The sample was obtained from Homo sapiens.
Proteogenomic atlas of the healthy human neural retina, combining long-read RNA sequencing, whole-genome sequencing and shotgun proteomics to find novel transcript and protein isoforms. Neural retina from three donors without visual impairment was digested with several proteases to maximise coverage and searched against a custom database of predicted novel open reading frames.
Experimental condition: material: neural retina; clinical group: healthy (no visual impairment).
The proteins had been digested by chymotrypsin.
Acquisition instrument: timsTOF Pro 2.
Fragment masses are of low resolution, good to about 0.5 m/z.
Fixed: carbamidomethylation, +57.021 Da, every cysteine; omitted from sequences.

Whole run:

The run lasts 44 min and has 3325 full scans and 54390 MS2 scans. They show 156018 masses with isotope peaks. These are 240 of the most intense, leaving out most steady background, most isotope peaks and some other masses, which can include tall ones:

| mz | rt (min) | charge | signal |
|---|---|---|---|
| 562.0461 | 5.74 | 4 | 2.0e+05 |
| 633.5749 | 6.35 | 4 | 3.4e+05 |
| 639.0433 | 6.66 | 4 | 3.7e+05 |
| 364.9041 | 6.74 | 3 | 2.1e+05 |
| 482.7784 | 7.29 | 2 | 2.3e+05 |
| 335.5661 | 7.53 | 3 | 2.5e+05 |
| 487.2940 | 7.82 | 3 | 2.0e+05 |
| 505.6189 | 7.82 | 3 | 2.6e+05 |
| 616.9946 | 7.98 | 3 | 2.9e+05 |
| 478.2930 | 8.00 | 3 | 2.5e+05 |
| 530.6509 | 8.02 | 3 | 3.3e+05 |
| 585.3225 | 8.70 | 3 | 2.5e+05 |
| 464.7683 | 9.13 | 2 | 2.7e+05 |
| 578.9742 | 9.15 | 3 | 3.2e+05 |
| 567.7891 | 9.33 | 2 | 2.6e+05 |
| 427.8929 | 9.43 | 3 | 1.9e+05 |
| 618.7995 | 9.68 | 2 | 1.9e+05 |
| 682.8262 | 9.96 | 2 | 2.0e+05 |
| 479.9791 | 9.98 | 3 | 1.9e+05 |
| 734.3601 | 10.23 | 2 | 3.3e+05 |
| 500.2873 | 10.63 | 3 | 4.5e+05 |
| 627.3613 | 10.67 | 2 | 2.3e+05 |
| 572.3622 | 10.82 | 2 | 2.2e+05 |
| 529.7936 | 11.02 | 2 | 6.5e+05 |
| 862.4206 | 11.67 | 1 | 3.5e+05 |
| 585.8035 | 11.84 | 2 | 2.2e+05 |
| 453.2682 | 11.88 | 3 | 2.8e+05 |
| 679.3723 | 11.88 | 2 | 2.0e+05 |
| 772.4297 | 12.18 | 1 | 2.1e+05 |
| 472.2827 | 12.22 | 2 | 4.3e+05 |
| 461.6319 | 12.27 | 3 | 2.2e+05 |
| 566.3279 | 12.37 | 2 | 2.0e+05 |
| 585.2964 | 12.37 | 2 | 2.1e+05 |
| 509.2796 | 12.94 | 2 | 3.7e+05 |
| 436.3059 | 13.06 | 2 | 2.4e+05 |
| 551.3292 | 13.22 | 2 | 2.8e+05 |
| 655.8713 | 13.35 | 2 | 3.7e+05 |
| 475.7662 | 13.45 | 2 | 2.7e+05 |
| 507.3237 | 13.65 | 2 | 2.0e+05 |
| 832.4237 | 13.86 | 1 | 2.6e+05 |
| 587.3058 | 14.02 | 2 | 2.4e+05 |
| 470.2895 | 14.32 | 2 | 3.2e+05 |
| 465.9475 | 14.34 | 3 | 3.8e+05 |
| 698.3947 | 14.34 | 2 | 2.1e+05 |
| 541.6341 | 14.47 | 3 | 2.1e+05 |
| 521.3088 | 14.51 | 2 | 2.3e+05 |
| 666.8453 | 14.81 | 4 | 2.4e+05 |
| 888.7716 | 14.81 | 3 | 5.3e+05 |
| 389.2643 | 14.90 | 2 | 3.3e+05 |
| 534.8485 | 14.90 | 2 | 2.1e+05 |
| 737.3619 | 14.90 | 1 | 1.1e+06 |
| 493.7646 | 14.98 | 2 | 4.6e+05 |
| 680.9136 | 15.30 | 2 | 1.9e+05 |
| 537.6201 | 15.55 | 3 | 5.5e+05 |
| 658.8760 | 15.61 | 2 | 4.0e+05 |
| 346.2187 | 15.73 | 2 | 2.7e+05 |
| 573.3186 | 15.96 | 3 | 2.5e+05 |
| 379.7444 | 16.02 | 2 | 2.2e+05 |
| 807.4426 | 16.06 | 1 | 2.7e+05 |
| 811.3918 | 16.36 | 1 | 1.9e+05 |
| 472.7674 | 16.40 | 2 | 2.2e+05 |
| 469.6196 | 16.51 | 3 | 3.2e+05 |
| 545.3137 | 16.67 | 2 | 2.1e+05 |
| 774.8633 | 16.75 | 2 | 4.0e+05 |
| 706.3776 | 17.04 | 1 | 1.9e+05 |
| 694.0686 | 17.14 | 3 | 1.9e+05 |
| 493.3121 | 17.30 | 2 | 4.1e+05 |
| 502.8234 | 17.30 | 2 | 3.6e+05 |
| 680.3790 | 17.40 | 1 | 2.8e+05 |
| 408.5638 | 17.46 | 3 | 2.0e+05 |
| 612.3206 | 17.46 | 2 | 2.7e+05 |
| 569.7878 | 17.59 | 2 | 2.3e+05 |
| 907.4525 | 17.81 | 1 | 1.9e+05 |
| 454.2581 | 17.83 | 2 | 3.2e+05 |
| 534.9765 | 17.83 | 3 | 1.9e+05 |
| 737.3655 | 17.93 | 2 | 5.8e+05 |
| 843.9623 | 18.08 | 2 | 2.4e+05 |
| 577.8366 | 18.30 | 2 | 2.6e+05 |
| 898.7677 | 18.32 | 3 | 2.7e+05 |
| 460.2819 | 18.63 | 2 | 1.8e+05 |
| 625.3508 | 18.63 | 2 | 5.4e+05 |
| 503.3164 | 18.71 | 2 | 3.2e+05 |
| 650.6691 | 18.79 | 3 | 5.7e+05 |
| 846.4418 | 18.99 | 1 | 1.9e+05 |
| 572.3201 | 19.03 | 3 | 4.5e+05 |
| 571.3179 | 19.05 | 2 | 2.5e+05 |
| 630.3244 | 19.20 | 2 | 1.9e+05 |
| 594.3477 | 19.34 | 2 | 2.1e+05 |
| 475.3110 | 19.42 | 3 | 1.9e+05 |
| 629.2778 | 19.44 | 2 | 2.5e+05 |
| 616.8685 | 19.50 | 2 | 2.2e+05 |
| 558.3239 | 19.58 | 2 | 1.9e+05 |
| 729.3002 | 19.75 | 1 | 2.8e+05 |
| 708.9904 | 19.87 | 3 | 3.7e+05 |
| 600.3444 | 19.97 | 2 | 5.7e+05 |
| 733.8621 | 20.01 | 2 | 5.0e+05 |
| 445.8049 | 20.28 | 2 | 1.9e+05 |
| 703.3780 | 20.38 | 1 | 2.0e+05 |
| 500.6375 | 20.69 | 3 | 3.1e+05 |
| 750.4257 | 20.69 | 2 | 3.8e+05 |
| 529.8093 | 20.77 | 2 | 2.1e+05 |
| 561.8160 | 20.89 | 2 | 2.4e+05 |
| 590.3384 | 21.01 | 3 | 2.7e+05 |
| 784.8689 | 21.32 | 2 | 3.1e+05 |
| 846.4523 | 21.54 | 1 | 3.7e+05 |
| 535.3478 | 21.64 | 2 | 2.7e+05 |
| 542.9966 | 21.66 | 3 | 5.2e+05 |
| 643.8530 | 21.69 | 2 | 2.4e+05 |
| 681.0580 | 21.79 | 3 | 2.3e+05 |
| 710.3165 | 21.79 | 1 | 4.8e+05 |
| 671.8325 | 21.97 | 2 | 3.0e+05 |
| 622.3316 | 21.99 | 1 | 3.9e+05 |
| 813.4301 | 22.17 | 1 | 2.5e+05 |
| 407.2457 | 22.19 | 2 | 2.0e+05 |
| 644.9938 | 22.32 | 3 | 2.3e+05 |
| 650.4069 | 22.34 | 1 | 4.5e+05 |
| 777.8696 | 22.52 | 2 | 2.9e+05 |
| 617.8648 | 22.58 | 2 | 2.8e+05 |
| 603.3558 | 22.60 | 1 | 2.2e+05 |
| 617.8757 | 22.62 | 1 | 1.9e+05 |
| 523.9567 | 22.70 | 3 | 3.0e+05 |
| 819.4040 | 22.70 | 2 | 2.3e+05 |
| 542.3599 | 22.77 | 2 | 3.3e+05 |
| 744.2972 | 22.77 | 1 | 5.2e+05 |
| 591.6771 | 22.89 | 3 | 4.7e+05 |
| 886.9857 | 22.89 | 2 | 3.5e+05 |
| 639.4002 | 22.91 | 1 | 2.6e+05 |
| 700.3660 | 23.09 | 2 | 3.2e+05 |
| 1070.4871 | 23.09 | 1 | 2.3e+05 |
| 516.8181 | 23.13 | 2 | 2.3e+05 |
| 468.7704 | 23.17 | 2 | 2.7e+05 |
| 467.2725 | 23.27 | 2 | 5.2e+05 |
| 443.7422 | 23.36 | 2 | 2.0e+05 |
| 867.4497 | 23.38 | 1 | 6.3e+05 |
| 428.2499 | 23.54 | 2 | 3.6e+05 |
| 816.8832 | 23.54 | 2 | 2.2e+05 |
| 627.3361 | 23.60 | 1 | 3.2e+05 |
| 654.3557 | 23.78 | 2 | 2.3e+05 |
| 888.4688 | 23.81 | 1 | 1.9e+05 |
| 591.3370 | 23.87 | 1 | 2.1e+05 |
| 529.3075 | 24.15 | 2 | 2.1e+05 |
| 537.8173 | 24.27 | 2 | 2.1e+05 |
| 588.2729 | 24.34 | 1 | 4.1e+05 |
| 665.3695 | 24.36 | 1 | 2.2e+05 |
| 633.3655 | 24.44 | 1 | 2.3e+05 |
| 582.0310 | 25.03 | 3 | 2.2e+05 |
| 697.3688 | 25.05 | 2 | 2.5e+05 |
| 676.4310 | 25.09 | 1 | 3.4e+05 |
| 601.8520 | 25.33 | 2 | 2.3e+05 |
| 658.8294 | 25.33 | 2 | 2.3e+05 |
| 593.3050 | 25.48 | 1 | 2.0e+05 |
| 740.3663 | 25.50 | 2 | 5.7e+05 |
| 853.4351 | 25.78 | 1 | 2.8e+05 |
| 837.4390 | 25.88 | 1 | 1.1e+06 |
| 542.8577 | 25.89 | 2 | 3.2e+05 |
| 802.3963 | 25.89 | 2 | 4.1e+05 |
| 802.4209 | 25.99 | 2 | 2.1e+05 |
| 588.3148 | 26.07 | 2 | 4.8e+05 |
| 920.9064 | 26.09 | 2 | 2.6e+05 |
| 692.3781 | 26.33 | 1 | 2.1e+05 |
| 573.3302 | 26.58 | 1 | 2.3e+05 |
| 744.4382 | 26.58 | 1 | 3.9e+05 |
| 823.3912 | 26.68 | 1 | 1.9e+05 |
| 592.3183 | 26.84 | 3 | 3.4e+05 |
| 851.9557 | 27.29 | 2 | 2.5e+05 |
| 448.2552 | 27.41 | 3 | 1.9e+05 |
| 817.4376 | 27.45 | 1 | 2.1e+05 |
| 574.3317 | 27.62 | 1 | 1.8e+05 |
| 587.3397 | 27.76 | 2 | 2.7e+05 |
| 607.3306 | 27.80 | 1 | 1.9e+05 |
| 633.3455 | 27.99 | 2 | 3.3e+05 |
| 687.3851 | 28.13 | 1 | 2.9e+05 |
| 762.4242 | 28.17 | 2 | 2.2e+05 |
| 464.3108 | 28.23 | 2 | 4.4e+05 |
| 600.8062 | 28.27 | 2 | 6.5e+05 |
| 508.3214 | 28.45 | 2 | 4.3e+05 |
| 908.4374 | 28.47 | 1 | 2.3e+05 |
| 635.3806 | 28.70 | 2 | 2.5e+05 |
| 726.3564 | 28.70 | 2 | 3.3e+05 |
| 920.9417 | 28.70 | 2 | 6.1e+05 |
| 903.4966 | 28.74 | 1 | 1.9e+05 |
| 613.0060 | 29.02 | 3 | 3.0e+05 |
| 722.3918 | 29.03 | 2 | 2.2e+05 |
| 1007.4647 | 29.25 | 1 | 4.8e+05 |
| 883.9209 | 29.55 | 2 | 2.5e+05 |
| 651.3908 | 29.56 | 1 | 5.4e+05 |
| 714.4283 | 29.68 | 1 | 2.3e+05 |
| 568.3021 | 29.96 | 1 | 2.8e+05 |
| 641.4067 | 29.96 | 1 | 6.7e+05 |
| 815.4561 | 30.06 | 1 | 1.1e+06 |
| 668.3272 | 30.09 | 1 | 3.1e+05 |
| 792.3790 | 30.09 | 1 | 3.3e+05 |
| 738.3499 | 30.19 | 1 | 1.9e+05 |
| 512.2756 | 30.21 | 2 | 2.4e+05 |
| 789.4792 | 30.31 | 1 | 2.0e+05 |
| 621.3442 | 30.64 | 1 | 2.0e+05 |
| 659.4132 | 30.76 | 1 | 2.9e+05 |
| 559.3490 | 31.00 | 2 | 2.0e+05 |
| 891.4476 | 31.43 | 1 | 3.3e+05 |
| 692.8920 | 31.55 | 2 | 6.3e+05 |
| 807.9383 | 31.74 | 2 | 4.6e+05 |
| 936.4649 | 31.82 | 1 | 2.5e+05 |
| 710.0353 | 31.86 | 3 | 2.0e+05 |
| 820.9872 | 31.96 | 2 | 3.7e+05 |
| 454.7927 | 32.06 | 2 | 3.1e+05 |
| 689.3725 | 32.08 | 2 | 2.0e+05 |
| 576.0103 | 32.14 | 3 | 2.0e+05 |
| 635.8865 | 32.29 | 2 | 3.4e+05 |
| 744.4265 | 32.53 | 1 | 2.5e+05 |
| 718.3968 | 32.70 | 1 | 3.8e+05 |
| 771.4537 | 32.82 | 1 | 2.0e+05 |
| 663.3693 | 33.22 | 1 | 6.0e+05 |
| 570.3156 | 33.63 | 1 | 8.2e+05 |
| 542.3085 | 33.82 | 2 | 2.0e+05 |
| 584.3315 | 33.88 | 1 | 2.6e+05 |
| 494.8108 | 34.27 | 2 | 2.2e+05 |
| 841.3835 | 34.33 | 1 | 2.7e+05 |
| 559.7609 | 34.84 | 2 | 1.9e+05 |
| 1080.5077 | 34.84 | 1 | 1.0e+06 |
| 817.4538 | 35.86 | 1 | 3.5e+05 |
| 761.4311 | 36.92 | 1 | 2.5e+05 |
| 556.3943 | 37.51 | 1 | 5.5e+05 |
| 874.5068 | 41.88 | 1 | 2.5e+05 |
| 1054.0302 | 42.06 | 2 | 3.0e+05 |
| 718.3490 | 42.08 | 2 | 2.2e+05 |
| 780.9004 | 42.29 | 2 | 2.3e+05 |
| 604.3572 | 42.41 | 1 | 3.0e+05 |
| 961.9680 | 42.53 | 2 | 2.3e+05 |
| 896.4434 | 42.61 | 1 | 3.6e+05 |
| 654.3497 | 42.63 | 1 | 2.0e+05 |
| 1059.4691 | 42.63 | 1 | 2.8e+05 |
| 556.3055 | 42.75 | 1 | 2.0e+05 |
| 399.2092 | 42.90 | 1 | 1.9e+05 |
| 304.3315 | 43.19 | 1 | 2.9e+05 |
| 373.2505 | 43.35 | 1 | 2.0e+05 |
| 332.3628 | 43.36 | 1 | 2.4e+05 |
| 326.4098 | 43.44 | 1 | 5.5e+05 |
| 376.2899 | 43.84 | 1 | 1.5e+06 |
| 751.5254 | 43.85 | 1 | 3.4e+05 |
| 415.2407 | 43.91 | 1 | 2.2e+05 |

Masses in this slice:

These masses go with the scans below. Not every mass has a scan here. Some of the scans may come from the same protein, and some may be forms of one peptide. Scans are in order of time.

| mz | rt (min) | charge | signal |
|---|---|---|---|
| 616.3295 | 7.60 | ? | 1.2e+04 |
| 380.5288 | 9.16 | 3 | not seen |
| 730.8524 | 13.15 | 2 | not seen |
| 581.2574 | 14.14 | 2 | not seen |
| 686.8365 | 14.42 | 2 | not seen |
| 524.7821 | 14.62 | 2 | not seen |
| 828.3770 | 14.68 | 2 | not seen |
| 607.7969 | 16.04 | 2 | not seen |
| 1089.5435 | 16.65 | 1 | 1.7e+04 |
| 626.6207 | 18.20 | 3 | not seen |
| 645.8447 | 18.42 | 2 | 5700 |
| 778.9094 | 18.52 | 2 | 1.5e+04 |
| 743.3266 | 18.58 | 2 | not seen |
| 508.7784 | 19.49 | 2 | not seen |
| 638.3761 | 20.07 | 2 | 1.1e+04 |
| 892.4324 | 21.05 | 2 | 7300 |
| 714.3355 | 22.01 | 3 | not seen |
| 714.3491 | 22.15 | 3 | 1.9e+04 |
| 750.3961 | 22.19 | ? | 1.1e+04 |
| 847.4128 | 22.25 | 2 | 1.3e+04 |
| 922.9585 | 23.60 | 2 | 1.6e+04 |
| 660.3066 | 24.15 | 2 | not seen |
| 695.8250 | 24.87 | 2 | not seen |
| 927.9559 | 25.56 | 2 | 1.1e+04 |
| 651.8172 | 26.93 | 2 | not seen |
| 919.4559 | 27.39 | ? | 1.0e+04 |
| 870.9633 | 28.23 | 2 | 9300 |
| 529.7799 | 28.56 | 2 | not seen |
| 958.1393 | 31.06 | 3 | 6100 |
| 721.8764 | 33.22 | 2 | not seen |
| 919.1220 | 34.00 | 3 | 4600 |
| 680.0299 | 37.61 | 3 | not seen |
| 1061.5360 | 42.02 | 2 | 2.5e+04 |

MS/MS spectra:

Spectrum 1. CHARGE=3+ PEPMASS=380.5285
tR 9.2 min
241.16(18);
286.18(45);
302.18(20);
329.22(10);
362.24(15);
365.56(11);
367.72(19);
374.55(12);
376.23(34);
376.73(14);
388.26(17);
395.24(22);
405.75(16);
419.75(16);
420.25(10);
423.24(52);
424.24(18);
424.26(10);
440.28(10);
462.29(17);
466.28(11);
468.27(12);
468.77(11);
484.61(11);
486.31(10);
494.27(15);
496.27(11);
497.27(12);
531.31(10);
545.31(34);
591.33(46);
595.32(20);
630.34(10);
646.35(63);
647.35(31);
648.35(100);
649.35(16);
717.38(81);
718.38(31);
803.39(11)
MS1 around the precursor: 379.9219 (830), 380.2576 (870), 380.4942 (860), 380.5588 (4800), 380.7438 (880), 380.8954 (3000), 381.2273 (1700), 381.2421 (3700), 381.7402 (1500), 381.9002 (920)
Proposed sequence: REHATRSPW - firm
From: Microtubule-associated protein 1A (MAP1A, P78559)
Labelled peaks:
286.18 b2+
302.18 y2+
374.55 precursor-H2O+++
376.23 b6++
395.24 a3+
419.75 b7++
423.24 b3+
424.24 b3+ isotope
468.27 b8++
494.27 b4+
545.31 y4+
595.32 b5+
646.35 y5+
647.35 y5+ isotope
717.38 y6+
718.38 y6+ isotope

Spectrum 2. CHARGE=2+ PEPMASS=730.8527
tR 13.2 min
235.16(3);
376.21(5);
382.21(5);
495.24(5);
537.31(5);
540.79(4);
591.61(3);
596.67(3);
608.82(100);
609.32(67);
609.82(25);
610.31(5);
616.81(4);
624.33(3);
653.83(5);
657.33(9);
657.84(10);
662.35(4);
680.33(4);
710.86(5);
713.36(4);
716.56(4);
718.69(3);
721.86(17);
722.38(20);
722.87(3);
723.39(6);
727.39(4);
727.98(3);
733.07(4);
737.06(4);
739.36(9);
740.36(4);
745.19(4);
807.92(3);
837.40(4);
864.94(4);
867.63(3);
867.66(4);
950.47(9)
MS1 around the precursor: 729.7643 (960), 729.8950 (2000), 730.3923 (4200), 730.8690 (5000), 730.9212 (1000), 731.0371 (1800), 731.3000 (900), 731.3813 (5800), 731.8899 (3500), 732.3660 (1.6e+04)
Proposed sequence: FPHELDGQGARPH - firm
From: Microtubule-associated protein 1A (MAP1A, P78559)
Labelled peaks:
235.16 y2-H2O+
382.21 b3+
537.31 y5+
608.82 y11++
624.33 b5+
657.33 y12++
721.86 precursor-H2O++
722.38 y7+
739.36 b6+
740.36 b6+ isotope
837.40 y8+
950.47 y9+

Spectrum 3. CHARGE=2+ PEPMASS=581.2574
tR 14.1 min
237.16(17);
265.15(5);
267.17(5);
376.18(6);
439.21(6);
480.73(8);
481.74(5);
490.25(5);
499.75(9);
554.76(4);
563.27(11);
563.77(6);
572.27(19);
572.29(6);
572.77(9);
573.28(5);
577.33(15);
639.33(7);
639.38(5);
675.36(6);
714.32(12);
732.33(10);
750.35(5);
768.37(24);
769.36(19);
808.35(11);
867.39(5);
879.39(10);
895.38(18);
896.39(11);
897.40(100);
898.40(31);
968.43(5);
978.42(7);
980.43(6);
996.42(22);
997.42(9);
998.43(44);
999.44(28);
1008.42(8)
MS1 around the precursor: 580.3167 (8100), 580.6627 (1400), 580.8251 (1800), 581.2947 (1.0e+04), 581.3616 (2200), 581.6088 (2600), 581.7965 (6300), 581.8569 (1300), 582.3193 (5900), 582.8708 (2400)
Proposed sequence: YTEERESTF - firm
From: Microtubule-associated protein 1A (MAP1A, P78559)
Labelled peaks:
237.16 a2+
265.15 b2+
267.17 y2+
376.18 b3-H2O+
499.75 y8++
572.27 precursor-H2O++
639.33 y5+
750.35 y6-H2O+
768.37 y6+
808.35 b6+
867.39 a7+
879.39 y7-H2O+
895.38 b7+
896.39 b7+ isotope
897.40 y7+
898.40 y7+ isotope
968.43 a8+
978.42 b8-H2O+
980.43 y8-H2O+
996.42 b8+
997.42 b8+ isotope
998.43 y8+
999.44 y8+ isotope

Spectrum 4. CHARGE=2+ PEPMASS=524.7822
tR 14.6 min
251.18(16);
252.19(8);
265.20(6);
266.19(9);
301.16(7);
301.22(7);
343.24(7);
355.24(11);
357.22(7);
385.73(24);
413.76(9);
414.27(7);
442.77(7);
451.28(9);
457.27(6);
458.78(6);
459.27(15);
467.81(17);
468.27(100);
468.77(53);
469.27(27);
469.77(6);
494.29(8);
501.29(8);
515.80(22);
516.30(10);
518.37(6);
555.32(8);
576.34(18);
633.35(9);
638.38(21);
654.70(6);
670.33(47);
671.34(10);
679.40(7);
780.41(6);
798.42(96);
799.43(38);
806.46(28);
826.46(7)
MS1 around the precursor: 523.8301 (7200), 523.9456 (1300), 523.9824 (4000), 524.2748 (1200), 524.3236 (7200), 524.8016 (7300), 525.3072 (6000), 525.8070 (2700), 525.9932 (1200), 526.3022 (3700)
Proposed sequence: IHKDKGFGF - firm
From: Non-POU domain-containing octamer-binding protein (NONO, Q15233)
Labelled peaks:
251.18 b2+
413.76 b7++
459.27 y8-H2O++
468.27 y8++
494.29 b4+
515.80 precursor-H2O++
555.32 y5+
670.33 y6+
671.34 y6+ isotope
679.40 b6+
780.41 y7-H2O+
798.42 y7+
799.43 y7+ isotope
826.46 b7+

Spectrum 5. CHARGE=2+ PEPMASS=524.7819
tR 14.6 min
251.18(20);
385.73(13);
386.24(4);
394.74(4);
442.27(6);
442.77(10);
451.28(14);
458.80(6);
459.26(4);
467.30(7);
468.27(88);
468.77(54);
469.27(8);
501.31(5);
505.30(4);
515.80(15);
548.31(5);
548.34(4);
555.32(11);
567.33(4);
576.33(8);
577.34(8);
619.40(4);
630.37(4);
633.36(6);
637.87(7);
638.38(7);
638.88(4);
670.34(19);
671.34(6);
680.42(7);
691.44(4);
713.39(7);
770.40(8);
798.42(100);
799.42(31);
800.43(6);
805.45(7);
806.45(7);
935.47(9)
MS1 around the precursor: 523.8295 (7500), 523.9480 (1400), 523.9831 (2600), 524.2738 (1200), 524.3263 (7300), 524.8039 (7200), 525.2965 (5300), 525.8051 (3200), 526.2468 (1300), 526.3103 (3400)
Same precursor as scan 4 and at about the same time. Shared peaks include scan 4's b2+, y5+, y6+, y7+ and y8++.
Proposed sequence: IHKDKGFGF - firm
From: Non-POU domain-containing octamer-binding protein (NONO, Q15233)
Labelled peaks:
251.18 b2+
468.27 y8++
515.80 precursor-H2O++
555.32 y5+
670.34 y6+
671.34 y6+ isotope
798.42 y7+
799.42 y7+ isotope
935.47 y8+

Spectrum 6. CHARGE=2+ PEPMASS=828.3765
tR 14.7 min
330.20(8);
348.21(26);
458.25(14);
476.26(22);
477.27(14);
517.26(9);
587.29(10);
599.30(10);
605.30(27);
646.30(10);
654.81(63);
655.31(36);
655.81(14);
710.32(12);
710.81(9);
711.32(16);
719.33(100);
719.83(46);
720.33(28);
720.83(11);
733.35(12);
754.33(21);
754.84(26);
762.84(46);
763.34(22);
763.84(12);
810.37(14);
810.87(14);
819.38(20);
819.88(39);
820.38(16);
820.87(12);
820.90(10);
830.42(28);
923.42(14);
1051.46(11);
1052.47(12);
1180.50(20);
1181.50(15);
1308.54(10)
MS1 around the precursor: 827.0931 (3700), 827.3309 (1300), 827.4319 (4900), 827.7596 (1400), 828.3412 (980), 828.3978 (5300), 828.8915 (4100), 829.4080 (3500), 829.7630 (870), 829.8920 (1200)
Proposed sequence: ALEENHQTQEQESL - good
From: Microtubule-associated protein 1A (MAP1A, P78559)
Labelled peaks:
330.20 y3-H2O+
348.21 y3+
458.25 y4-H2O+
476.26 y4+
587.29 y5-H2O+
605.30 y5+
654.81 b11++
719.33 b12++
733.35 y6+
762.84 b13++
819.38 precursor-H2O++
923.42 b8+
1051.46 b9+
1180.50 b10+
1181.50 b10+ isotope
1308.54 b11+

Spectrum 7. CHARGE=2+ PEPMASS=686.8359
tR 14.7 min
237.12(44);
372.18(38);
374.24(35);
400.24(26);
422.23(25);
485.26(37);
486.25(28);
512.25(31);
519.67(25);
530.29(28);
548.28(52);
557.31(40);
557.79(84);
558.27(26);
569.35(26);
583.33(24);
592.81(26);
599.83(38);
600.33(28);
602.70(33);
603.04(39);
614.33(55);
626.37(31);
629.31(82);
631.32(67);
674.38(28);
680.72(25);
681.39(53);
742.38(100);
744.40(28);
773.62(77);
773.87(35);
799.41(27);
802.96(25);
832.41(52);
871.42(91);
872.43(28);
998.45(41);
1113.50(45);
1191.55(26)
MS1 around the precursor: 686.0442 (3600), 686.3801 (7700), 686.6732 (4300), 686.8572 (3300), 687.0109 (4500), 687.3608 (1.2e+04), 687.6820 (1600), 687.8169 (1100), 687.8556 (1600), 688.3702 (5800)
Proposed sequence: GQKDEALEQNIQ - firm
From: Microtubule-associated protein 1A (MAP1A, P78559)
Labelled peaks:
374.24 y3+
530.29 a5+
557.31 b10++
558.27 b5+
629.31 b6+
631.32 y5+
742.38 b7+
744.40 y6+
871.42 b8+
872.43 b8+ isotope
1113.50 b10+

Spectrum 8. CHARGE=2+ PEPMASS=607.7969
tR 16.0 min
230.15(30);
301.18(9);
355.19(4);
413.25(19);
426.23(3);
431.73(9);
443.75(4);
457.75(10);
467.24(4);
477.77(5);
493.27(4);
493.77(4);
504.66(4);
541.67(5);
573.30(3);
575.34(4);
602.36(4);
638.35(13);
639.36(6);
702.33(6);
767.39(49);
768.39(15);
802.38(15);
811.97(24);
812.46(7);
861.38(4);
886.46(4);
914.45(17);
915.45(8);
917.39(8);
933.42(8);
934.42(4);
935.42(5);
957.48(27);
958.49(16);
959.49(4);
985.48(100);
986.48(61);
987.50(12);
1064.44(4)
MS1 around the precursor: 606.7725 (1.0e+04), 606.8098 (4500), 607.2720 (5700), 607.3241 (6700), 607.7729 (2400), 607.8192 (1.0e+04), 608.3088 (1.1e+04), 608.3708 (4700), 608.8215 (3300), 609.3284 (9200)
Proposed sequence: NRAAPGAEFAPN - firm
From: Non-POU domain-containing octamer-binding protein (NONO, Q15233)
Labelled peaks:
230.15 y2+
301.18 y3+
413.25 b4+
457.75 b9++
493.27 b5-NH3+
638.35 b7+
639.36 b7+ isotope
767.39 b8+
768.39 b8+ isotope
802.38 y8+
886.46 a9+
914.45 b9+
915.45 b9+ isotope
957.48 a10+
985.48 b10+
986.48 b10+ isotope
1064.44 b11-H2O+

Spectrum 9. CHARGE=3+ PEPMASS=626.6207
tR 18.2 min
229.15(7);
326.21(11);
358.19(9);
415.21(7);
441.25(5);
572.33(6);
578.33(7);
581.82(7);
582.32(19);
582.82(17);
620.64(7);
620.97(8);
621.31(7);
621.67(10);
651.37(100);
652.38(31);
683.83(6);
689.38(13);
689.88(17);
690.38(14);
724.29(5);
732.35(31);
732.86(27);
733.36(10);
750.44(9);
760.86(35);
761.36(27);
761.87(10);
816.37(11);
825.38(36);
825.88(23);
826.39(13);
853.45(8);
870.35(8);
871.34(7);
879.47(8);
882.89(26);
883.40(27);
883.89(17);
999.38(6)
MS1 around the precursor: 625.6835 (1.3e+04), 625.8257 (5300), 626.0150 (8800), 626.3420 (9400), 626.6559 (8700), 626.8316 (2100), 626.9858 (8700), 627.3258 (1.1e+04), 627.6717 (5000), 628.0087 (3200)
Proposed sequence: LDEGPDDEQEVPLREH - firm
From: Microtubule-associated protein 1A (MAP1A, P78559)
Labelled peaks:
229.15 b2+
326.21 y5++
358.19 b3+
415.21 b4+
441.25 y3+
620.97 precursor-H2O+++
651.37 y5+
652.38 y5+ isotope
683.83 y11++
724.29 b7-H2O+
732.35 y12++
750.44 y6+
760.86 y13++
816.37 y14-H2O++
825.38 y14++
879.47 y7+
882.89 y15++
999.38 b9+

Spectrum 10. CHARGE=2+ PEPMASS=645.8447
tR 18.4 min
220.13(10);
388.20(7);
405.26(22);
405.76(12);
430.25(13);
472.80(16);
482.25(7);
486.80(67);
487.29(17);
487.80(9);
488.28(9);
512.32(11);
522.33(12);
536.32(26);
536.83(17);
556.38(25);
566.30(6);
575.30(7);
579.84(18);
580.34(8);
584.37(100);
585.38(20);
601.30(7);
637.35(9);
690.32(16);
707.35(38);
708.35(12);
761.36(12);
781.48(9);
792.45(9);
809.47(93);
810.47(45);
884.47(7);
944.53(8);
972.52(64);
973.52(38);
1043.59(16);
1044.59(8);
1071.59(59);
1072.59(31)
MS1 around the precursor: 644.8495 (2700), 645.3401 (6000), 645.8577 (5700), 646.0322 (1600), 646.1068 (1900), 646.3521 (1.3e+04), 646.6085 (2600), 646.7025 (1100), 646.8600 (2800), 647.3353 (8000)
Proposed sequence: TVRNLPQYVSN - firm
From: Non-POU domain-containing octamer-binding protein (NONO, Q15233)
Labelled peaks:
220.13 y2+
405.26 b7++
482.25 y4+
486.80 b8++
536.32 b9++
556.38 a5+
566.30 b5-H2O+
579.84 b10++
584.37 b5+
585.38 b5+ isotope
690.32 y6-NH3+
707.35 y6+
708.35 y6+ isotope
781.48 a7+
792.45 b7-NH3+
809.47 b7+
810.47 b7+ isotope
944.53 a8+
972.52 b8+
973.52 b8+ isotope
1043.59 a9+
1071.59 b9+
1072.59 b9+ isotope

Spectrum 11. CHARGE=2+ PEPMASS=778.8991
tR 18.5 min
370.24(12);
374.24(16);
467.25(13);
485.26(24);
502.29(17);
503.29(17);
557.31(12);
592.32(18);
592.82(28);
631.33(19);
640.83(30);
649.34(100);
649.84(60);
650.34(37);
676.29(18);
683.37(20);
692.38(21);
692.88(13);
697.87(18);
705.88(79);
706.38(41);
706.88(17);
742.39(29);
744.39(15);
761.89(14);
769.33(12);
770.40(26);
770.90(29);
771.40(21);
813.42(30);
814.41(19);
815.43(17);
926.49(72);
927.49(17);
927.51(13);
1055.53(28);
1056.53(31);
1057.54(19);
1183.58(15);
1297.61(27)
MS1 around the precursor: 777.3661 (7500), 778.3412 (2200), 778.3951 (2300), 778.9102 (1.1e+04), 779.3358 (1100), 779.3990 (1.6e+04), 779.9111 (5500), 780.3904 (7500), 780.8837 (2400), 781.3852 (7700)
Against scan 7, the neutral mass is about 184.13 Da heavier. Recurring here: that scan's y3+, y5+ and y6+. Shifted by that mass: scan 7's b5+ to 742.39 (b7+ here), b6+ to 813.42 (b8+ here), b7+ to 926.49 (b9+ here), b8+ to 1055.53 (b10+ here), b10+ to 1297.61 (b12+ here).
Proposed sequence: ALGQKDEALEQNIQ - firm
From: Microtubule-associated protein 1A (MAP1A, P78559)
Labelled peaks:
370.24 b4+
374.24 y3+
485.26 y4-NH3+
502.29 y4+
592.32 b11++
631.33 y5+
649.34 b12++ or y11-H2O++
705.88 b13++
742.39 b7+
744.39 y6+
813.42 b8+
814.41 b8+ isotope
815.43 y7+
926.49 b9+
1055.53 b10+
1183.58 b11+
1297.61 b12+

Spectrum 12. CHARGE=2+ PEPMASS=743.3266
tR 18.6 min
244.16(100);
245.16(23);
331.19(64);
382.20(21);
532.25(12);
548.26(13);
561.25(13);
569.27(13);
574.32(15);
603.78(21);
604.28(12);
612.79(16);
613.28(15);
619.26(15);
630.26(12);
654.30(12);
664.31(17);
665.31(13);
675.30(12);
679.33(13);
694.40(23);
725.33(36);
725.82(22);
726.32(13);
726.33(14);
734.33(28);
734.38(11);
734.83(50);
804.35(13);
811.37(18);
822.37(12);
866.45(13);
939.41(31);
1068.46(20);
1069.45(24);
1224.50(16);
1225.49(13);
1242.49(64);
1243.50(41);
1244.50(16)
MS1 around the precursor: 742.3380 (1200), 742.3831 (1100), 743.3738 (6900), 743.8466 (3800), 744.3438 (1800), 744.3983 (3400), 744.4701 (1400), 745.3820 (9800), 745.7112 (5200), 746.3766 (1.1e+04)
Proposed sequence: ASDFKDFQESSPQ - firm
From: Microtubule-associated protein 1A (MAP1A, P78559)
Labelled peaks:
244.16 y2+
331.19 y3+
532.25 b5-NH3+
664.31 b6+
675.30 y6+
734.33 precursor-H2O++
804.35 y7-H2O+
811.37 b7+
822.37 y7+
939.41 b8+
1068.46 b9+
1224.50 b11-H2O+
1242.49 b11+
1243.50 b11+ isotope

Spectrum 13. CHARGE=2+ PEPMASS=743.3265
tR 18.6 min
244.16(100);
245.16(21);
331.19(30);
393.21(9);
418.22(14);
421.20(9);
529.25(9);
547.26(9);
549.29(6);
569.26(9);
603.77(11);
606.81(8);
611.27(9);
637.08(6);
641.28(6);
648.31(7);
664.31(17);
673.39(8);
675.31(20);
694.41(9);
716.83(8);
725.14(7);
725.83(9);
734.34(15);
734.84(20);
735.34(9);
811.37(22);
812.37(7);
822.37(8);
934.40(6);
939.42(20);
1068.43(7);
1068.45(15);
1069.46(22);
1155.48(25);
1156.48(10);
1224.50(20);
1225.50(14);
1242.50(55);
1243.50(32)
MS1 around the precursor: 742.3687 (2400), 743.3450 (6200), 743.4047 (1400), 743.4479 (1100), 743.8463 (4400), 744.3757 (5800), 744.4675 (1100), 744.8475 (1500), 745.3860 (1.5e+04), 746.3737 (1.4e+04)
Same precursor as scan 12 and at about the same time. The peaks in common include that scan's b7+, b8+, b9+, b11+, y2+, y3+, y6+ and y7+.
Proposed sequence: ASDFKDFQESSPQ - firm
From: Microtubule-associated protein 1A (MAP1A, P78559)
Labelled peaks:
244.16 y2+
331.19 y3+
393.21 a4+
418.22 y4+
421.20 b4+
529.25 y5-H2O+
547.26 y5+
549.29 b5+
606.81 y10++
664.31 b6+
675.31 y6+
734.34 precursor-H2O++
811.37 b7+
812.37 b7+ isotope
822.37 y7+
939.42 b8+
1068.45 b9+
1155.48 b10+
1156.48 b10+ isotope
1224.50 b11-H2O+
1242.50 b11+
1243.50 b11+ isotope

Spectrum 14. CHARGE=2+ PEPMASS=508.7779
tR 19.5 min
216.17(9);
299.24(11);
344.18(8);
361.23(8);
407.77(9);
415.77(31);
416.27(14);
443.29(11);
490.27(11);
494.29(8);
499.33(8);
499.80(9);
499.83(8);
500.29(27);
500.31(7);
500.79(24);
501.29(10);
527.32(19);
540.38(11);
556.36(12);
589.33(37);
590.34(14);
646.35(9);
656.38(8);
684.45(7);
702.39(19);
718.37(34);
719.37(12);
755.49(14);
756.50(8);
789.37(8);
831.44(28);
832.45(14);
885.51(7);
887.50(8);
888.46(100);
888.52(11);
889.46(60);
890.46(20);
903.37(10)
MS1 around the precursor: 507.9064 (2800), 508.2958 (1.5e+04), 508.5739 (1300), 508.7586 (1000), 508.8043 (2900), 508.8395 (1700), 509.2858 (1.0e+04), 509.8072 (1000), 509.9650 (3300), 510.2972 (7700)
Proposed sequence: KGLEVERW - firm
From: Microtubule-associated protein 1A (MAP1A, P78559)
Labelled peaks:
299.24 b3+
344.18 y2-NH3+
361.23 y2+
416.27 y6++
490.27 y3+
499.33 a5+
499.80 precursor-H2O++
527.32 b5+
589.33 y4+
590.34 y4+ isotope
656.38 b6+
718.37 y5+
719.37 y5+ isotope
831.44 y6+
832.45 y6+ isotope
888.46 y7+

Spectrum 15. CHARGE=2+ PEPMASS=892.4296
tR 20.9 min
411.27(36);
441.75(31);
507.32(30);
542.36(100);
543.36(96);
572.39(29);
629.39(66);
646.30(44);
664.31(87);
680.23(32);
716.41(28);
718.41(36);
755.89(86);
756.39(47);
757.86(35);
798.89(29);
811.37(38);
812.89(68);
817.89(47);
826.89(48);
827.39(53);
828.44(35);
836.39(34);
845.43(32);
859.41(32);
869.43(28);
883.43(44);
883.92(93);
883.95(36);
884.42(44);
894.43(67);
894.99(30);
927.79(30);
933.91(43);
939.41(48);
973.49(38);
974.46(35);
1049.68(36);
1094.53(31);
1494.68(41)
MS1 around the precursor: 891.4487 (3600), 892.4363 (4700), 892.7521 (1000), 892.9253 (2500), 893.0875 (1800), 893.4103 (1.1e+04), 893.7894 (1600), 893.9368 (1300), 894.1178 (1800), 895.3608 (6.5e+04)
Compared with scan 12, the neutral mass is about 298.21 Da heavier. The peaks in common include scan 12's b6+, b7+ and b8+. Moved by the same mass: that scan's y2+ to 542.36 (y5+ here), y3+ to 629.39 (y6+ here), y6+ to 973.49 (y9+ here).
Proposed sequence: ASDFKDFQESSPQKGL - firm
From: Microtubule-associated protein 1A (MAP1A, P78559)
Labelled peaks:
542.36 y5+
629.39 y6+
646.30 b6-H2O+
664.31 b6+
716.41 y7+
755.89 y13++
811.37 b7+
826.89 b15++
845.43 y8+
883.43 precursor-H2O++
939.41 b8+
973.49 y9+

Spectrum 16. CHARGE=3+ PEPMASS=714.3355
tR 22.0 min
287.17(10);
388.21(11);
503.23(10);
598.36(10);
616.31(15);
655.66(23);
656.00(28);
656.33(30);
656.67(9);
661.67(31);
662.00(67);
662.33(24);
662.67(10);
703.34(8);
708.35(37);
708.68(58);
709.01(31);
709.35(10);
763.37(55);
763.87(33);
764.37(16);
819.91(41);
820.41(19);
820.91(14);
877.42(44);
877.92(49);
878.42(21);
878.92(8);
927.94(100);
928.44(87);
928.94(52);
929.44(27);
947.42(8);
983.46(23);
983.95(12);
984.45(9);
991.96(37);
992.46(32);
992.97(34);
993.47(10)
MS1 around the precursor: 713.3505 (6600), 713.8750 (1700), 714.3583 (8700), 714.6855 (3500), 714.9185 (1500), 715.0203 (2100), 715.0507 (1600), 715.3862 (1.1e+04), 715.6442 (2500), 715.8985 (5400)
Proposed sequence: SAQTDITDDSLDRKSPASSF - good
From: Microtubule-associated protein 1A (MAP1A, P78559)
Labelled peaks:
287.17 b3+
388.21 b4+
503.23 b5+
616.31 b6+
655.66 y12++
662.00 y18+++
708.68 precursor-H2O+++
763.37 y14++
819.91 y15++
877.42 y16++
927.94 y17++
947.42 b9+
991.96 y18++

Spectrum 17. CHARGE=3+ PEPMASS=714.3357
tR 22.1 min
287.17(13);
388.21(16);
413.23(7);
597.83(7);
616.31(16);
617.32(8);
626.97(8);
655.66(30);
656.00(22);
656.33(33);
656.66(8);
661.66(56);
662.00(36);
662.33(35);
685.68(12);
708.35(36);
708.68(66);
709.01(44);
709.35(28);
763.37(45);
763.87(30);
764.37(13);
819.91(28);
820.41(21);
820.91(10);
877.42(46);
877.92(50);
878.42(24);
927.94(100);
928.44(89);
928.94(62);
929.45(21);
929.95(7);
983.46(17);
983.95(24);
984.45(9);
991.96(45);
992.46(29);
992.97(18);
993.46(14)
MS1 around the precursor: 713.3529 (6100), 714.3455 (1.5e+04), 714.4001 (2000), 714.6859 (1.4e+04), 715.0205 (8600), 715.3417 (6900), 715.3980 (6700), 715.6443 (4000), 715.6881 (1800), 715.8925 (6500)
Same precursor as scan 16 and at about the same time. Shared peaks include that scan's b6+, y12++, y14++, y15++, y16++, y17++, y18++ and y18+++.
Proposed sequence: SAQTDITDDSLDRKSPASSF - good
From: Microtubule-associated protein 1A (MAP1A, P78559)
Labelled peaks:
287.17 b3+
388.21 b4+
597.83 y11++
616.31 b6+
617.32 b6+ isotope
655.66 y12++
661.66 y18+++
685.68 y19+++
708.68 precursor-H2O+++
763.37 y14++
819.91 y15++
877.42 y16++
927.94 y17++
991.96 y18++

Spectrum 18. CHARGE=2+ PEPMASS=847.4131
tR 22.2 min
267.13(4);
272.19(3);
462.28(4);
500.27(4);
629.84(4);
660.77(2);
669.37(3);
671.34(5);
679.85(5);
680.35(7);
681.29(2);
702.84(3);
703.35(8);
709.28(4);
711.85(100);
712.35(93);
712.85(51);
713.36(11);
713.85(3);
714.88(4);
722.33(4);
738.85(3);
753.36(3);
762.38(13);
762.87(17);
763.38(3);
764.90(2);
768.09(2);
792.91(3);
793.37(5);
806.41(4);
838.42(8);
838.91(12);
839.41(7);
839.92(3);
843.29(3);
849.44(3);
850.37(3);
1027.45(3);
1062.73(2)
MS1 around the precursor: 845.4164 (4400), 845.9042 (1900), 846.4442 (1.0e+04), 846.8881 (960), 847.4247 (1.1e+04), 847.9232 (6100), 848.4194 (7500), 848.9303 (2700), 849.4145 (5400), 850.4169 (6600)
Proposed sequence: GLTPPTTERFGQAATM[+15.9949] - tentative
From: Non-POU domain-containing octamer-binding protein (NONO, Q15233), if the peptide is right
Labelled peaks:
267.13 y2+
272.19 b3+
711.85 y13++
762.38 y14++
838.42 precursor-H2O++

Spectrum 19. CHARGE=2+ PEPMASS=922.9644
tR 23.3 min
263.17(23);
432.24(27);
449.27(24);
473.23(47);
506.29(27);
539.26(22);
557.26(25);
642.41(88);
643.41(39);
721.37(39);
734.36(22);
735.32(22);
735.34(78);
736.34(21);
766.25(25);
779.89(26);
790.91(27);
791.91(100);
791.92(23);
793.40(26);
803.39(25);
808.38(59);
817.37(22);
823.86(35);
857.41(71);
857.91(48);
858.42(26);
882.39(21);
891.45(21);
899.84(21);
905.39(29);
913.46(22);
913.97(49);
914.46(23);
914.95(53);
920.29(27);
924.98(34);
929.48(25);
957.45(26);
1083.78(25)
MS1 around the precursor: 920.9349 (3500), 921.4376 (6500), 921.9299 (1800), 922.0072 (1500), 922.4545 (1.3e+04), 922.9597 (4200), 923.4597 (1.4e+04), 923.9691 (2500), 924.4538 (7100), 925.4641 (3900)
Proposed sequence: YVVSGNDPANGEPSRAVL - good
From: Microtubule-associated protein 1A (MAP1A, P78559)
Labelled peaks:
263.17 b2+
449.27 b4+
506.29 b5+
642.41 y6+
643.41 y6+ isotope
735.34 b7+
736.34 b7+ isotope
791.91 y16++
857.41 b17++
913.97 precursor-H2O++

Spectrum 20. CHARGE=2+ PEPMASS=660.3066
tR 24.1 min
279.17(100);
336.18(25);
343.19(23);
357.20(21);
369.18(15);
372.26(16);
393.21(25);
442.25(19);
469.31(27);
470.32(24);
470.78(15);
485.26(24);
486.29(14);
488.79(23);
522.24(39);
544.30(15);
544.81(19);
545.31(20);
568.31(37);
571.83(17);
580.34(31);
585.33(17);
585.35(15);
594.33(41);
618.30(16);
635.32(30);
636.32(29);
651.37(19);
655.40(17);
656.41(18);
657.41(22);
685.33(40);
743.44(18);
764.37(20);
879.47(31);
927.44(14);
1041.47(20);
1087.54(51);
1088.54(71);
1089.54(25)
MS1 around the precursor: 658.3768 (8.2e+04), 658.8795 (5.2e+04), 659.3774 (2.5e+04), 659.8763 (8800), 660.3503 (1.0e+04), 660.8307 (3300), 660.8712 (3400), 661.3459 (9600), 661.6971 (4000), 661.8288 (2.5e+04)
Proposed sequence: VQEGAAELEGGPY - firm
From: Microtubule-associated protein 1A (MAP1A, P78559)
Labelled peaks:
279.17 y2+
336.18 y3+
357.20 b3+
393.21 y4+
485.26 b5+
522.24 y5+
635.32 y6+
651.37 precursor-H2O++
685.33 b7+
764.37 y7+
927.44 b9+
1041.47 b11+

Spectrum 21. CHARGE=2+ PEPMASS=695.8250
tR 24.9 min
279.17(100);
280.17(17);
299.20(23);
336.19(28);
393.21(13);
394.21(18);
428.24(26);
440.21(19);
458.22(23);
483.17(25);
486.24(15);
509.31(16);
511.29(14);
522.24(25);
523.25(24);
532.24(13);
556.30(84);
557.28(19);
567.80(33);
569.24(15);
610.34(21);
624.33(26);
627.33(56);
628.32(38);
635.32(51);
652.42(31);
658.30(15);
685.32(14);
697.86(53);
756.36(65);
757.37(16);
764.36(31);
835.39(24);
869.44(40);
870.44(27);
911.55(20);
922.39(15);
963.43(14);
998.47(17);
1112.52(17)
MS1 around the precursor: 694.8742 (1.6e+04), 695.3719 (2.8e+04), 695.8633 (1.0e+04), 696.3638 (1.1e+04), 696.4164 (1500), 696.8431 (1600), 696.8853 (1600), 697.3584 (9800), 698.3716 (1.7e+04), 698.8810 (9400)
Compared with scan 20, this peptide measures about 71.04 Da heavier. Shared peaks include that scan's y2+, y3+, y4+, y5+, y6+ and y7+. Shifted by that mass: scan 20's b3+ to 428.24 (b4+ here), b5+ to 556.30 (b6+ here), b7+ to 756.36 (b8+ here), b9+ to 998.47 (b10+ here), b11+ to 1112.52 (b12+ here).
Proposed sequence: AVQEGAAELEGGPY - firm
From: Microtubule-associated protein 1A (MAP1A, P78559)
Labelled peaks:
279.17 y2+
299.20 b3+
336.19 y3+
393.21 y4+
428.24 b4+
522.24 y5+
556.30 b6+
557.28 b6+ isotope
610.34 b7-NH3+
627.33 b7+
635.32 y6+
756.36 b8+
757.37 b8+ isotope
764.36 y7+
835.39 y8+
869.44 b9+
870.44 b9+ isotope
963.43 y10+
998.47 b10+
1112.52 b12+

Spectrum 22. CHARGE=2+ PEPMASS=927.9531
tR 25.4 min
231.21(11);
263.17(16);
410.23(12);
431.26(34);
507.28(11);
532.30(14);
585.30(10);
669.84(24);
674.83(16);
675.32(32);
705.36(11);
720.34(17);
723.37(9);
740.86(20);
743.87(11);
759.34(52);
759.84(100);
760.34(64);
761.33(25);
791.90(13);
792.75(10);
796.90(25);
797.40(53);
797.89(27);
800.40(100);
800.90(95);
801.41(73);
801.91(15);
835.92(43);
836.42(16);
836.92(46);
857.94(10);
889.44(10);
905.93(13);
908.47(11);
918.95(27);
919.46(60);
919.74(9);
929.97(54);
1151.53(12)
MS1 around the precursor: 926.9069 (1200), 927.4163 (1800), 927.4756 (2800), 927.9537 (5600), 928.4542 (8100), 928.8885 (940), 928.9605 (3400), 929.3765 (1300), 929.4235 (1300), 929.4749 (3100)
Proposed sequence: SPAPGPPTPAPESHTPAPF - firm
From: Microtubule-associated protein 1A (MAP1A, P78559)
Labelled peaks:
263.17 y2+
410.23 b5+
431.26 y4+
507.28 b6+
532.30 y5+
675.32 y13++
705.36 b8+
723.37 y14++
796.90 b17++
800.40 y16++
835.92 y17++
918.95 precursor-H2O++

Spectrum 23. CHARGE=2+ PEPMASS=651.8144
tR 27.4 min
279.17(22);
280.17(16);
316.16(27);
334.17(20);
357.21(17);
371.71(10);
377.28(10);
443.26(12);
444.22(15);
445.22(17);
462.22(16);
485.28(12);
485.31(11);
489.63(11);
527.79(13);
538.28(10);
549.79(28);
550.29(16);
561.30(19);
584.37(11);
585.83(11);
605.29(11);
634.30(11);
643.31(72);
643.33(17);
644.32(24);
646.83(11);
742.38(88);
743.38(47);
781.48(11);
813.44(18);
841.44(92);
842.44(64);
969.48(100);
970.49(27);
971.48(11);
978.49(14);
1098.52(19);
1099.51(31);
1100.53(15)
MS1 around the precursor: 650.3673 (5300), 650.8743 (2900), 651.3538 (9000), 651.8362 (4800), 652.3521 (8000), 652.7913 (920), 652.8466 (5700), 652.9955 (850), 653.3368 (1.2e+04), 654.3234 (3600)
Proposed sequence: WRGQDVVQEW - firm
From: Microtubule-associated protein 1A (MAP1A, P78559)
Labelled peaks:
316.16 y2-H2O+
334.17 y2+
371.71 b6++
444.22 y3-H2O+
445.22 y3-NH3+
462.22 y3+
485.28 b8++
549.79 b9++ or y9-H2O++
561.30 y4+
742.38 b6+
743.38 b6+ isotope
813.44 a7+
841.44 b7+
842.44 b7+ isotope
969.48 b8+
970.49 b8+ isotope
1098.52 b9+
1099.51 y9-NH3+
1100.53 y9-NH3+ isotope

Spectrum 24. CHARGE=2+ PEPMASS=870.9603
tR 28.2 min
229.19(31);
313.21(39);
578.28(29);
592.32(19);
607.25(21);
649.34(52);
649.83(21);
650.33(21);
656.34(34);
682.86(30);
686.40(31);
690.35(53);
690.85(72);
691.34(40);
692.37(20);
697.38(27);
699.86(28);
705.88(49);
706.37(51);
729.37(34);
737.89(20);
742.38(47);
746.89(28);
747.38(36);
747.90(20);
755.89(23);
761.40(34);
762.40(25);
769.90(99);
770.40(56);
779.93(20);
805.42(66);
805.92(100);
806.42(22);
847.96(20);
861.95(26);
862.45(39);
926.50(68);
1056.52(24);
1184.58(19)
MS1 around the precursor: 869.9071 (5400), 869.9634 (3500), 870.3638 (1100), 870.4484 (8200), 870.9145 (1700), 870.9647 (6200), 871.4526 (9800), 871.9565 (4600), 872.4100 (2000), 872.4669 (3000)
Compared with scan 11, the neutral mass is about 184.12 Da heavier. Shared peaks include scan 11's b7+, b9+, b11++ and b13++. Moved by the same mass: that scan's y4+ to 686.40 (y6+ here).
Proposed sequence: ALGQKDEALEQNIQAL - firm
From: Microtubule-associated protein 1A (MAP1A, P78559)
Labelled peaks:
313.21 y3-H2O+
592.32 b11++
649.34 b12++
686.40 y6+
705.88 b13++
742.38 b7+
769.90 b14++ or y14-H2O++
805.42 b15++
861.95 precursor-H2O++
926.50 b9+

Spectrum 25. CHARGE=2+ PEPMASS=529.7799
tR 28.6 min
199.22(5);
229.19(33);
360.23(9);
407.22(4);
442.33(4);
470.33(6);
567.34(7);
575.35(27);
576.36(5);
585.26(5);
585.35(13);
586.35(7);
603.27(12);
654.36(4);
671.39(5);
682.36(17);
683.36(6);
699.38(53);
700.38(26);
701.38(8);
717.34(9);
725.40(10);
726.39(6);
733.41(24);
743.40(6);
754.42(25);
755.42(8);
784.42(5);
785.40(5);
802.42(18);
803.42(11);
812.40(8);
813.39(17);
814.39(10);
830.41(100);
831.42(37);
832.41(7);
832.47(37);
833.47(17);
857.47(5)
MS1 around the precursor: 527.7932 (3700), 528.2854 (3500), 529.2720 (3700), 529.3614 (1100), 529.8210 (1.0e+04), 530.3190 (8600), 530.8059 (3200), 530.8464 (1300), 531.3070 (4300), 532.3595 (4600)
Proposed sequence: KVELDNMPL - firm
From: Non-POU domain-containing octamer-binding protein (NONO, Q15233)
Labelled peaks:
229.19 y2+
360.23 y3+
442.33 a4+
470.33 b4+
567.34 b5-H2O+
585.35 b5+
671.39 a6+
682.36 b6-NH3+
683.36 b6-NH3+ isotope
699.38 b6+
700.38 b6+ isotope
802.42 a7+
812.40 b7-H2O+
813.39 b7-NH3+ or y7-H2O+
830.41 b7+
831.42 y7+
832.41 y7+ isotope

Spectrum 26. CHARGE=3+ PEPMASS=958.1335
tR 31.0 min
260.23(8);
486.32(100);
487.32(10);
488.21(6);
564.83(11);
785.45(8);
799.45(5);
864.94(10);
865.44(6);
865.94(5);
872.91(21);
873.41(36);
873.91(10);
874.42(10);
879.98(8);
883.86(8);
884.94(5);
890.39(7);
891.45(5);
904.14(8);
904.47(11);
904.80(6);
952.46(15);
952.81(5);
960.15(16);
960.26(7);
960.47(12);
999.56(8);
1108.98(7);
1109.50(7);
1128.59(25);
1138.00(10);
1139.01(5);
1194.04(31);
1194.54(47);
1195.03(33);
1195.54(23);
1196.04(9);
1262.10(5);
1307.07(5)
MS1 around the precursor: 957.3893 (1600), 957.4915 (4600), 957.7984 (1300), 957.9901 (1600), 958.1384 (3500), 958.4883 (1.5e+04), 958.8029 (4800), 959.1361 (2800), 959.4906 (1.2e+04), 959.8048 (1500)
Proposed sequence: TTFPRPVTVEPM[+15.9949]DQLDDEEGLPEKL - good
From: Non-POU domain-containing octamer-binding protein (NONO, Q15233)
Labelled peaks:
260.23 y2+
486.32 y4+
487.32 y4+ isotope
564.83 b10++
785.45 y7+
799.45 b7+
864.94 b15++
872.91 y15++
952.46 precursor-H2O+++
999.56 b9+
1109.50 b19++
1128.59 b10+
1138.00 b20++
1194.54 b21++
1262.10 y22++
1307.07 b23++

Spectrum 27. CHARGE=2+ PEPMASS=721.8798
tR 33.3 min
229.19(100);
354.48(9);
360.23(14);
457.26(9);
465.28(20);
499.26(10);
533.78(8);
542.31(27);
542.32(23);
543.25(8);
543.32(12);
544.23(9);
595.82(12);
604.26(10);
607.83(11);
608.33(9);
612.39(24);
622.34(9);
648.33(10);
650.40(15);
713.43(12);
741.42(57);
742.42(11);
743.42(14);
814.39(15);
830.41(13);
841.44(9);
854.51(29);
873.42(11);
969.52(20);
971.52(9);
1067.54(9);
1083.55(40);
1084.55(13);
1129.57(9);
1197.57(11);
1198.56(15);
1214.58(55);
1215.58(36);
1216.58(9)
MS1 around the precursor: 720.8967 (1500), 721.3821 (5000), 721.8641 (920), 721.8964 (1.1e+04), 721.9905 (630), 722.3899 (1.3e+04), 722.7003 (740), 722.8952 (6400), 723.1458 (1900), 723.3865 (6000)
Compared with scan 25, the neutral mass is about 384.20 Da heavier. Shared peaks include scan 25's y2+ and y3+. Moved by the same mass: that scan's b4+ to 854.51 (b8+ here), b5+ to 969.52 (b9+ here), b6+ to 1083.55 (b10+ here), b7+ to 1214.58 (b11+ here).
Proposed sequence: AEIAKVELDNMPL - firm
From: Non-POU domain-containing octamer-binding protein (NONO, Q15233)
Labelled peaks:
229.19 y2+
360.23 y3+
457.26 y4-NH3+
542.31 b10++
607.83 b11++
612.39 b6+
622.34 y11++
741.42 b7+
742.42 b7+ isotope
814.39 y7-NH3+
854.51 b8+
969.52 b9+
1083.55 b10+
1084.55 b10+ isotope
1129.57 y10+
1197.57 b11-NH3+
1214.58 b11+
1215.58 b11+ isotope

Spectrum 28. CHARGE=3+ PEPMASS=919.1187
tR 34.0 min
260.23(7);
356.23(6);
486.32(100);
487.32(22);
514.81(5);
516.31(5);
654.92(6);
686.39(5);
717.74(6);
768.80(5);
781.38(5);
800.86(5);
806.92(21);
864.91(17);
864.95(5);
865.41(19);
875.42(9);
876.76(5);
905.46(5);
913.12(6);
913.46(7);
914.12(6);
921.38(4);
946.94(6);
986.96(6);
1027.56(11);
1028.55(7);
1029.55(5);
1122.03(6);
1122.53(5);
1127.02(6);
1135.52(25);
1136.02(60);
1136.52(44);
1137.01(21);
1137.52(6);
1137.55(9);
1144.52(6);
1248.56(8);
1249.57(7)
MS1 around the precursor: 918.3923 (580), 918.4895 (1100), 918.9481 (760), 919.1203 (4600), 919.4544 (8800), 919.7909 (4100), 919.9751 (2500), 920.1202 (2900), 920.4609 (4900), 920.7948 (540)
Relative to scan 26, the neutral mass is about 117.04 Da lighter. The peaks in common include scan 26's y2+ and y4+. Shifted by that mass, divided by the ion's charge: that scan's b21++ to 1136.02 (b20++ here), b23++ to 1248.56 (b22++ here).
Proposed sequence: TFPRPVTVEPMDQLDDEEGLPEKL - good
From: Non-POU domain-containing octamer-binding protein (NONO, Q15233)
Labelled peaks:
260.23 y2+
486.32 y4+
487.32 y4+ isotope
781.38 b7-H2O+
864.91 y15++
875.42 b23+++
1027.56 b9+
1028.55 b9+ isotope
1136.02 b20++
1144.52 y10+
1248.56 b22++

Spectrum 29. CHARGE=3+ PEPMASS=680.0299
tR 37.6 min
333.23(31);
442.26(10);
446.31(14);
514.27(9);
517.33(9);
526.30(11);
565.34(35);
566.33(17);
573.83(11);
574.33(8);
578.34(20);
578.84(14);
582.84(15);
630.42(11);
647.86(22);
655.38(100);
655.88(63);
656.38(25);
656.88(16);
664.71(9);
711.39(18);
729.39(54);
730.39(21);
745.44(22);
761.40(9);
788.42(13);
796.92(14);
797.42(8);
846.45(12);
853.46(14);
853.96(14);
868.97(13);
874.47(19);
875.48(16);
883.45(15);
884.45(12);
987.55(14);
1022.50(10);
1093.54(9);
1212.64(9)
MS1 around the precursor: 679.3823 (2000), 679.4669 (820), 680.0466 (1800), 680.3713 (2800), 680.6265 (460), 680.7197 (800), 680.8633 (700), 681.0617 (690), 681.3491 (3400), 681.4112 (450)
Proposed sequence: SKSPESLPGPALEDIAIKW - firm
From: Microtubule-associated protein 1A (MAP1A, P78559)
Labelled peaks:
333.23 y2+
442.26 b9++
446.31 y3+
517.33 y4+
526.30 b11++
573.83 b12-H2O++
578.34 y10++
582.84 b12++
630.42 y5+
655.38 y12++
711.39 b7-H2O+
729.39 b7+
730.39 b7+ isotope
745.44 y6+
761.40 b15++
796.92 b16++
853.46 b17++
874.47 y7+
883.45 b9+
987.55 y8+
1212.64 y11+

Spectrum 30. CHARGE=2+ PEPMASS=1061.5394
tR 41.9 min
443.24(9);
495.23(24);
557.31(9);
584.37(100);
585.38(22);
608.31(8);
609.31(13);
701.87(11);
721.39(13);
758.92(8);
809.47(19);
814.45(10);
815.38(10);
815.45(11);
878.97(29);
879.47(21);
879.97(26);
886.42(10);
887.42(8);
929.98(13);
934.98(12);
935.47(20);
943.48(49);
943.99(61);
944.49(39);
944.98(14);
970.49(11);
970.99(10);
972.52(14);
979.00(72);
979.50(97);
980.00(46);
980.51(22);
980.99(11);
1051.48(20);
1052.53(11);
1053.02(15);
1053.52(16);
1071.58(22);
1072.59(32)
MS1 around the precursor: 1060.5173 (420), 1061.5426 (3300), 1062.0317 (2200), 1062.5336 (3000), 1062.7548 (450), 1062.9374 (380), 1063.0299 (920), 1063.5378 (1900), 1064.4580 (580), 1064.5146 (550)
Against scan 10, this peptide measures about 831.39 Da heavier. Recurring here: scan 10's b5+, b7+, b8+ and b9+. Shifted by that mass: scan 10's y2+ to 1051.48 (y9+ here).
Proposed sequence: TVRNLPQYVSNELLEEAF - firm
From: Non-POU domain-containing octamer-binding protein (NONO, Q15233)
Labelled peaks:
443.24 a4+
495.23 y4+
584.37 b5+
585.38 b5+ isotope
608.31 y5+
721.39 y6+
809.47 b7+
943.48 b16++
972.52 b8+
979.50 b17++
1051.48 y9+
1071.58 b9+

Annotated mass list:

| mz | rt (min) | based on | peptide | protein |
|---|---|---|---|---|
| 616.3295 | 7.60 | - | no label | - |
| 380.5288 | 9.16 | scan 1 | REHATRSPW | MAP1A |
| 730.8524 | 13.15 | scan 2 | FPHELDGQGARPH | MAP1A |
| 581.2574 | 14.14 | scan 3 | YTEERESTF | MAP1A |
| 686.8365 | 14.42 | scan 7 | GQKDEALEQNIQ | MAP1A |
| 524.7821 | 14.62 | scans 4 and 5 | IHKDKGFGF | NONO |
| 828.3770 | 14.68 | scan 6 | ALEENHQTQEQESL | MAP1A |
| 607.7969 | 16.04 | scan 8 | NRAAPGAEFAPN | NONO |
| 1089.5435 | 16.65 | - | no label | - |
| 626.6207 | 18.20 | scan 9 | LDEGPDDEQEVPLREH | MAP1A |
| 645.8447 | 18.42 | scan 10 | TVRNLPQYVSN | NONO |
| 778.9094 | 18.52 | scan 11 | ALGQKDEALEQNIQ | MAP1A |
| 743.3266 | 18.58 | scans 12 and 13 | ASDFKDFQESSPQ | MAP1A |
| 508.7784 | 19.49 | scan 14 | KGLEVERW | MAP1A |
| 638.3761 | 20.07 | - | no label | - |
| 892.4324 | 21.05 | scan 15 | ASDFKDFQESSPQKGL | MAP1A |
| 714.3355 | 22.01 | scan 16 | SAQTDITDDSLDRKSPASSF | MAP1A |
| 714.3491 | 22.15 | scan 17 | SAQTDITDDSLDRKSPASSF | MAP1A |
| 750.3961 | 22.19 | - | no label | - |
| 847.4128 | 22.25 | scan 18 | GLTPPTTERFGQAATM[+15.9949] (uncertain) | NONO, if the peptide is right |
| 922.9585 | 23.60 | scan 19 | YVVSGNDPANGEPSRAVL | MAP1A |
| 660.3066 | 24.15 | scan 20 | VQEGAAELEGGPY | MAP1A |
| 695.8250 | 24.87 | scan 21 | AVQEGAAELEGGPY | MAP1A |
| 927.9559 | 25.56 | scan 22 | SPAPGPPTPAPESHTPAPF | MAP1A |
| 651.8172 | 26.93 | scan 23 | WRGQDVVQEW | MAP1A |
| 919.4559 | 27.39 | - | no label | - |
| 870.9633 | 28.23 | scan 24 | ALGQKDEALEQNIQAL | MAP1A |
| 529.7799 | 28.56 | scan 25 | KVELDNMPL | NONO |
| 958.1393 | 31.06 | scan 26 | TTFPRPVTVEPM[+15.9949]DQLDDEEGLPEKL | NONO |
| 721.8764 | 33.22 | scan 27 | AEIAKVELDNMPL | NONO |
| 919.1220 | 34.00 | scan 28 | TFPRPVTVEPMDQLDDEEGLPEKL | NONO |
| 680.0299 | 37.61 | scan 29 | SKSPESLPGPALEDIAIKW | MAP1A |
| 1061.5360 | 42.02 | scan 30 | TVRNLPQYVSNELLEEAF | NONO |

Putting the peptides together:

- Scans 1, 2, 3, 6, 7, 9, 11, 12, 13, 14, 15, 16, 17, 19, 20, 21, 22, 23, 24 and 29: 18 peptides of Microtubule-associated protein 1A (MAP1A, P78559). These scans cover residues 1274-1293, 1324-1342, 1557-1584, 1641-1650, 1708-1772, 1858-1876, 1889-1902 and 2720-2737 of its 2803 residues.
- Scans 4, 5, 8, 10, 25, 26, 27, 28 and 30: 8 peptides of Non-POU domain-containing octamer-binding protein (NONO, Q15233). These scans cover residues 105-113, 122-134, 151-168, 216-240 and 455-466 of its 471 residues. Scan 18 may belong here too.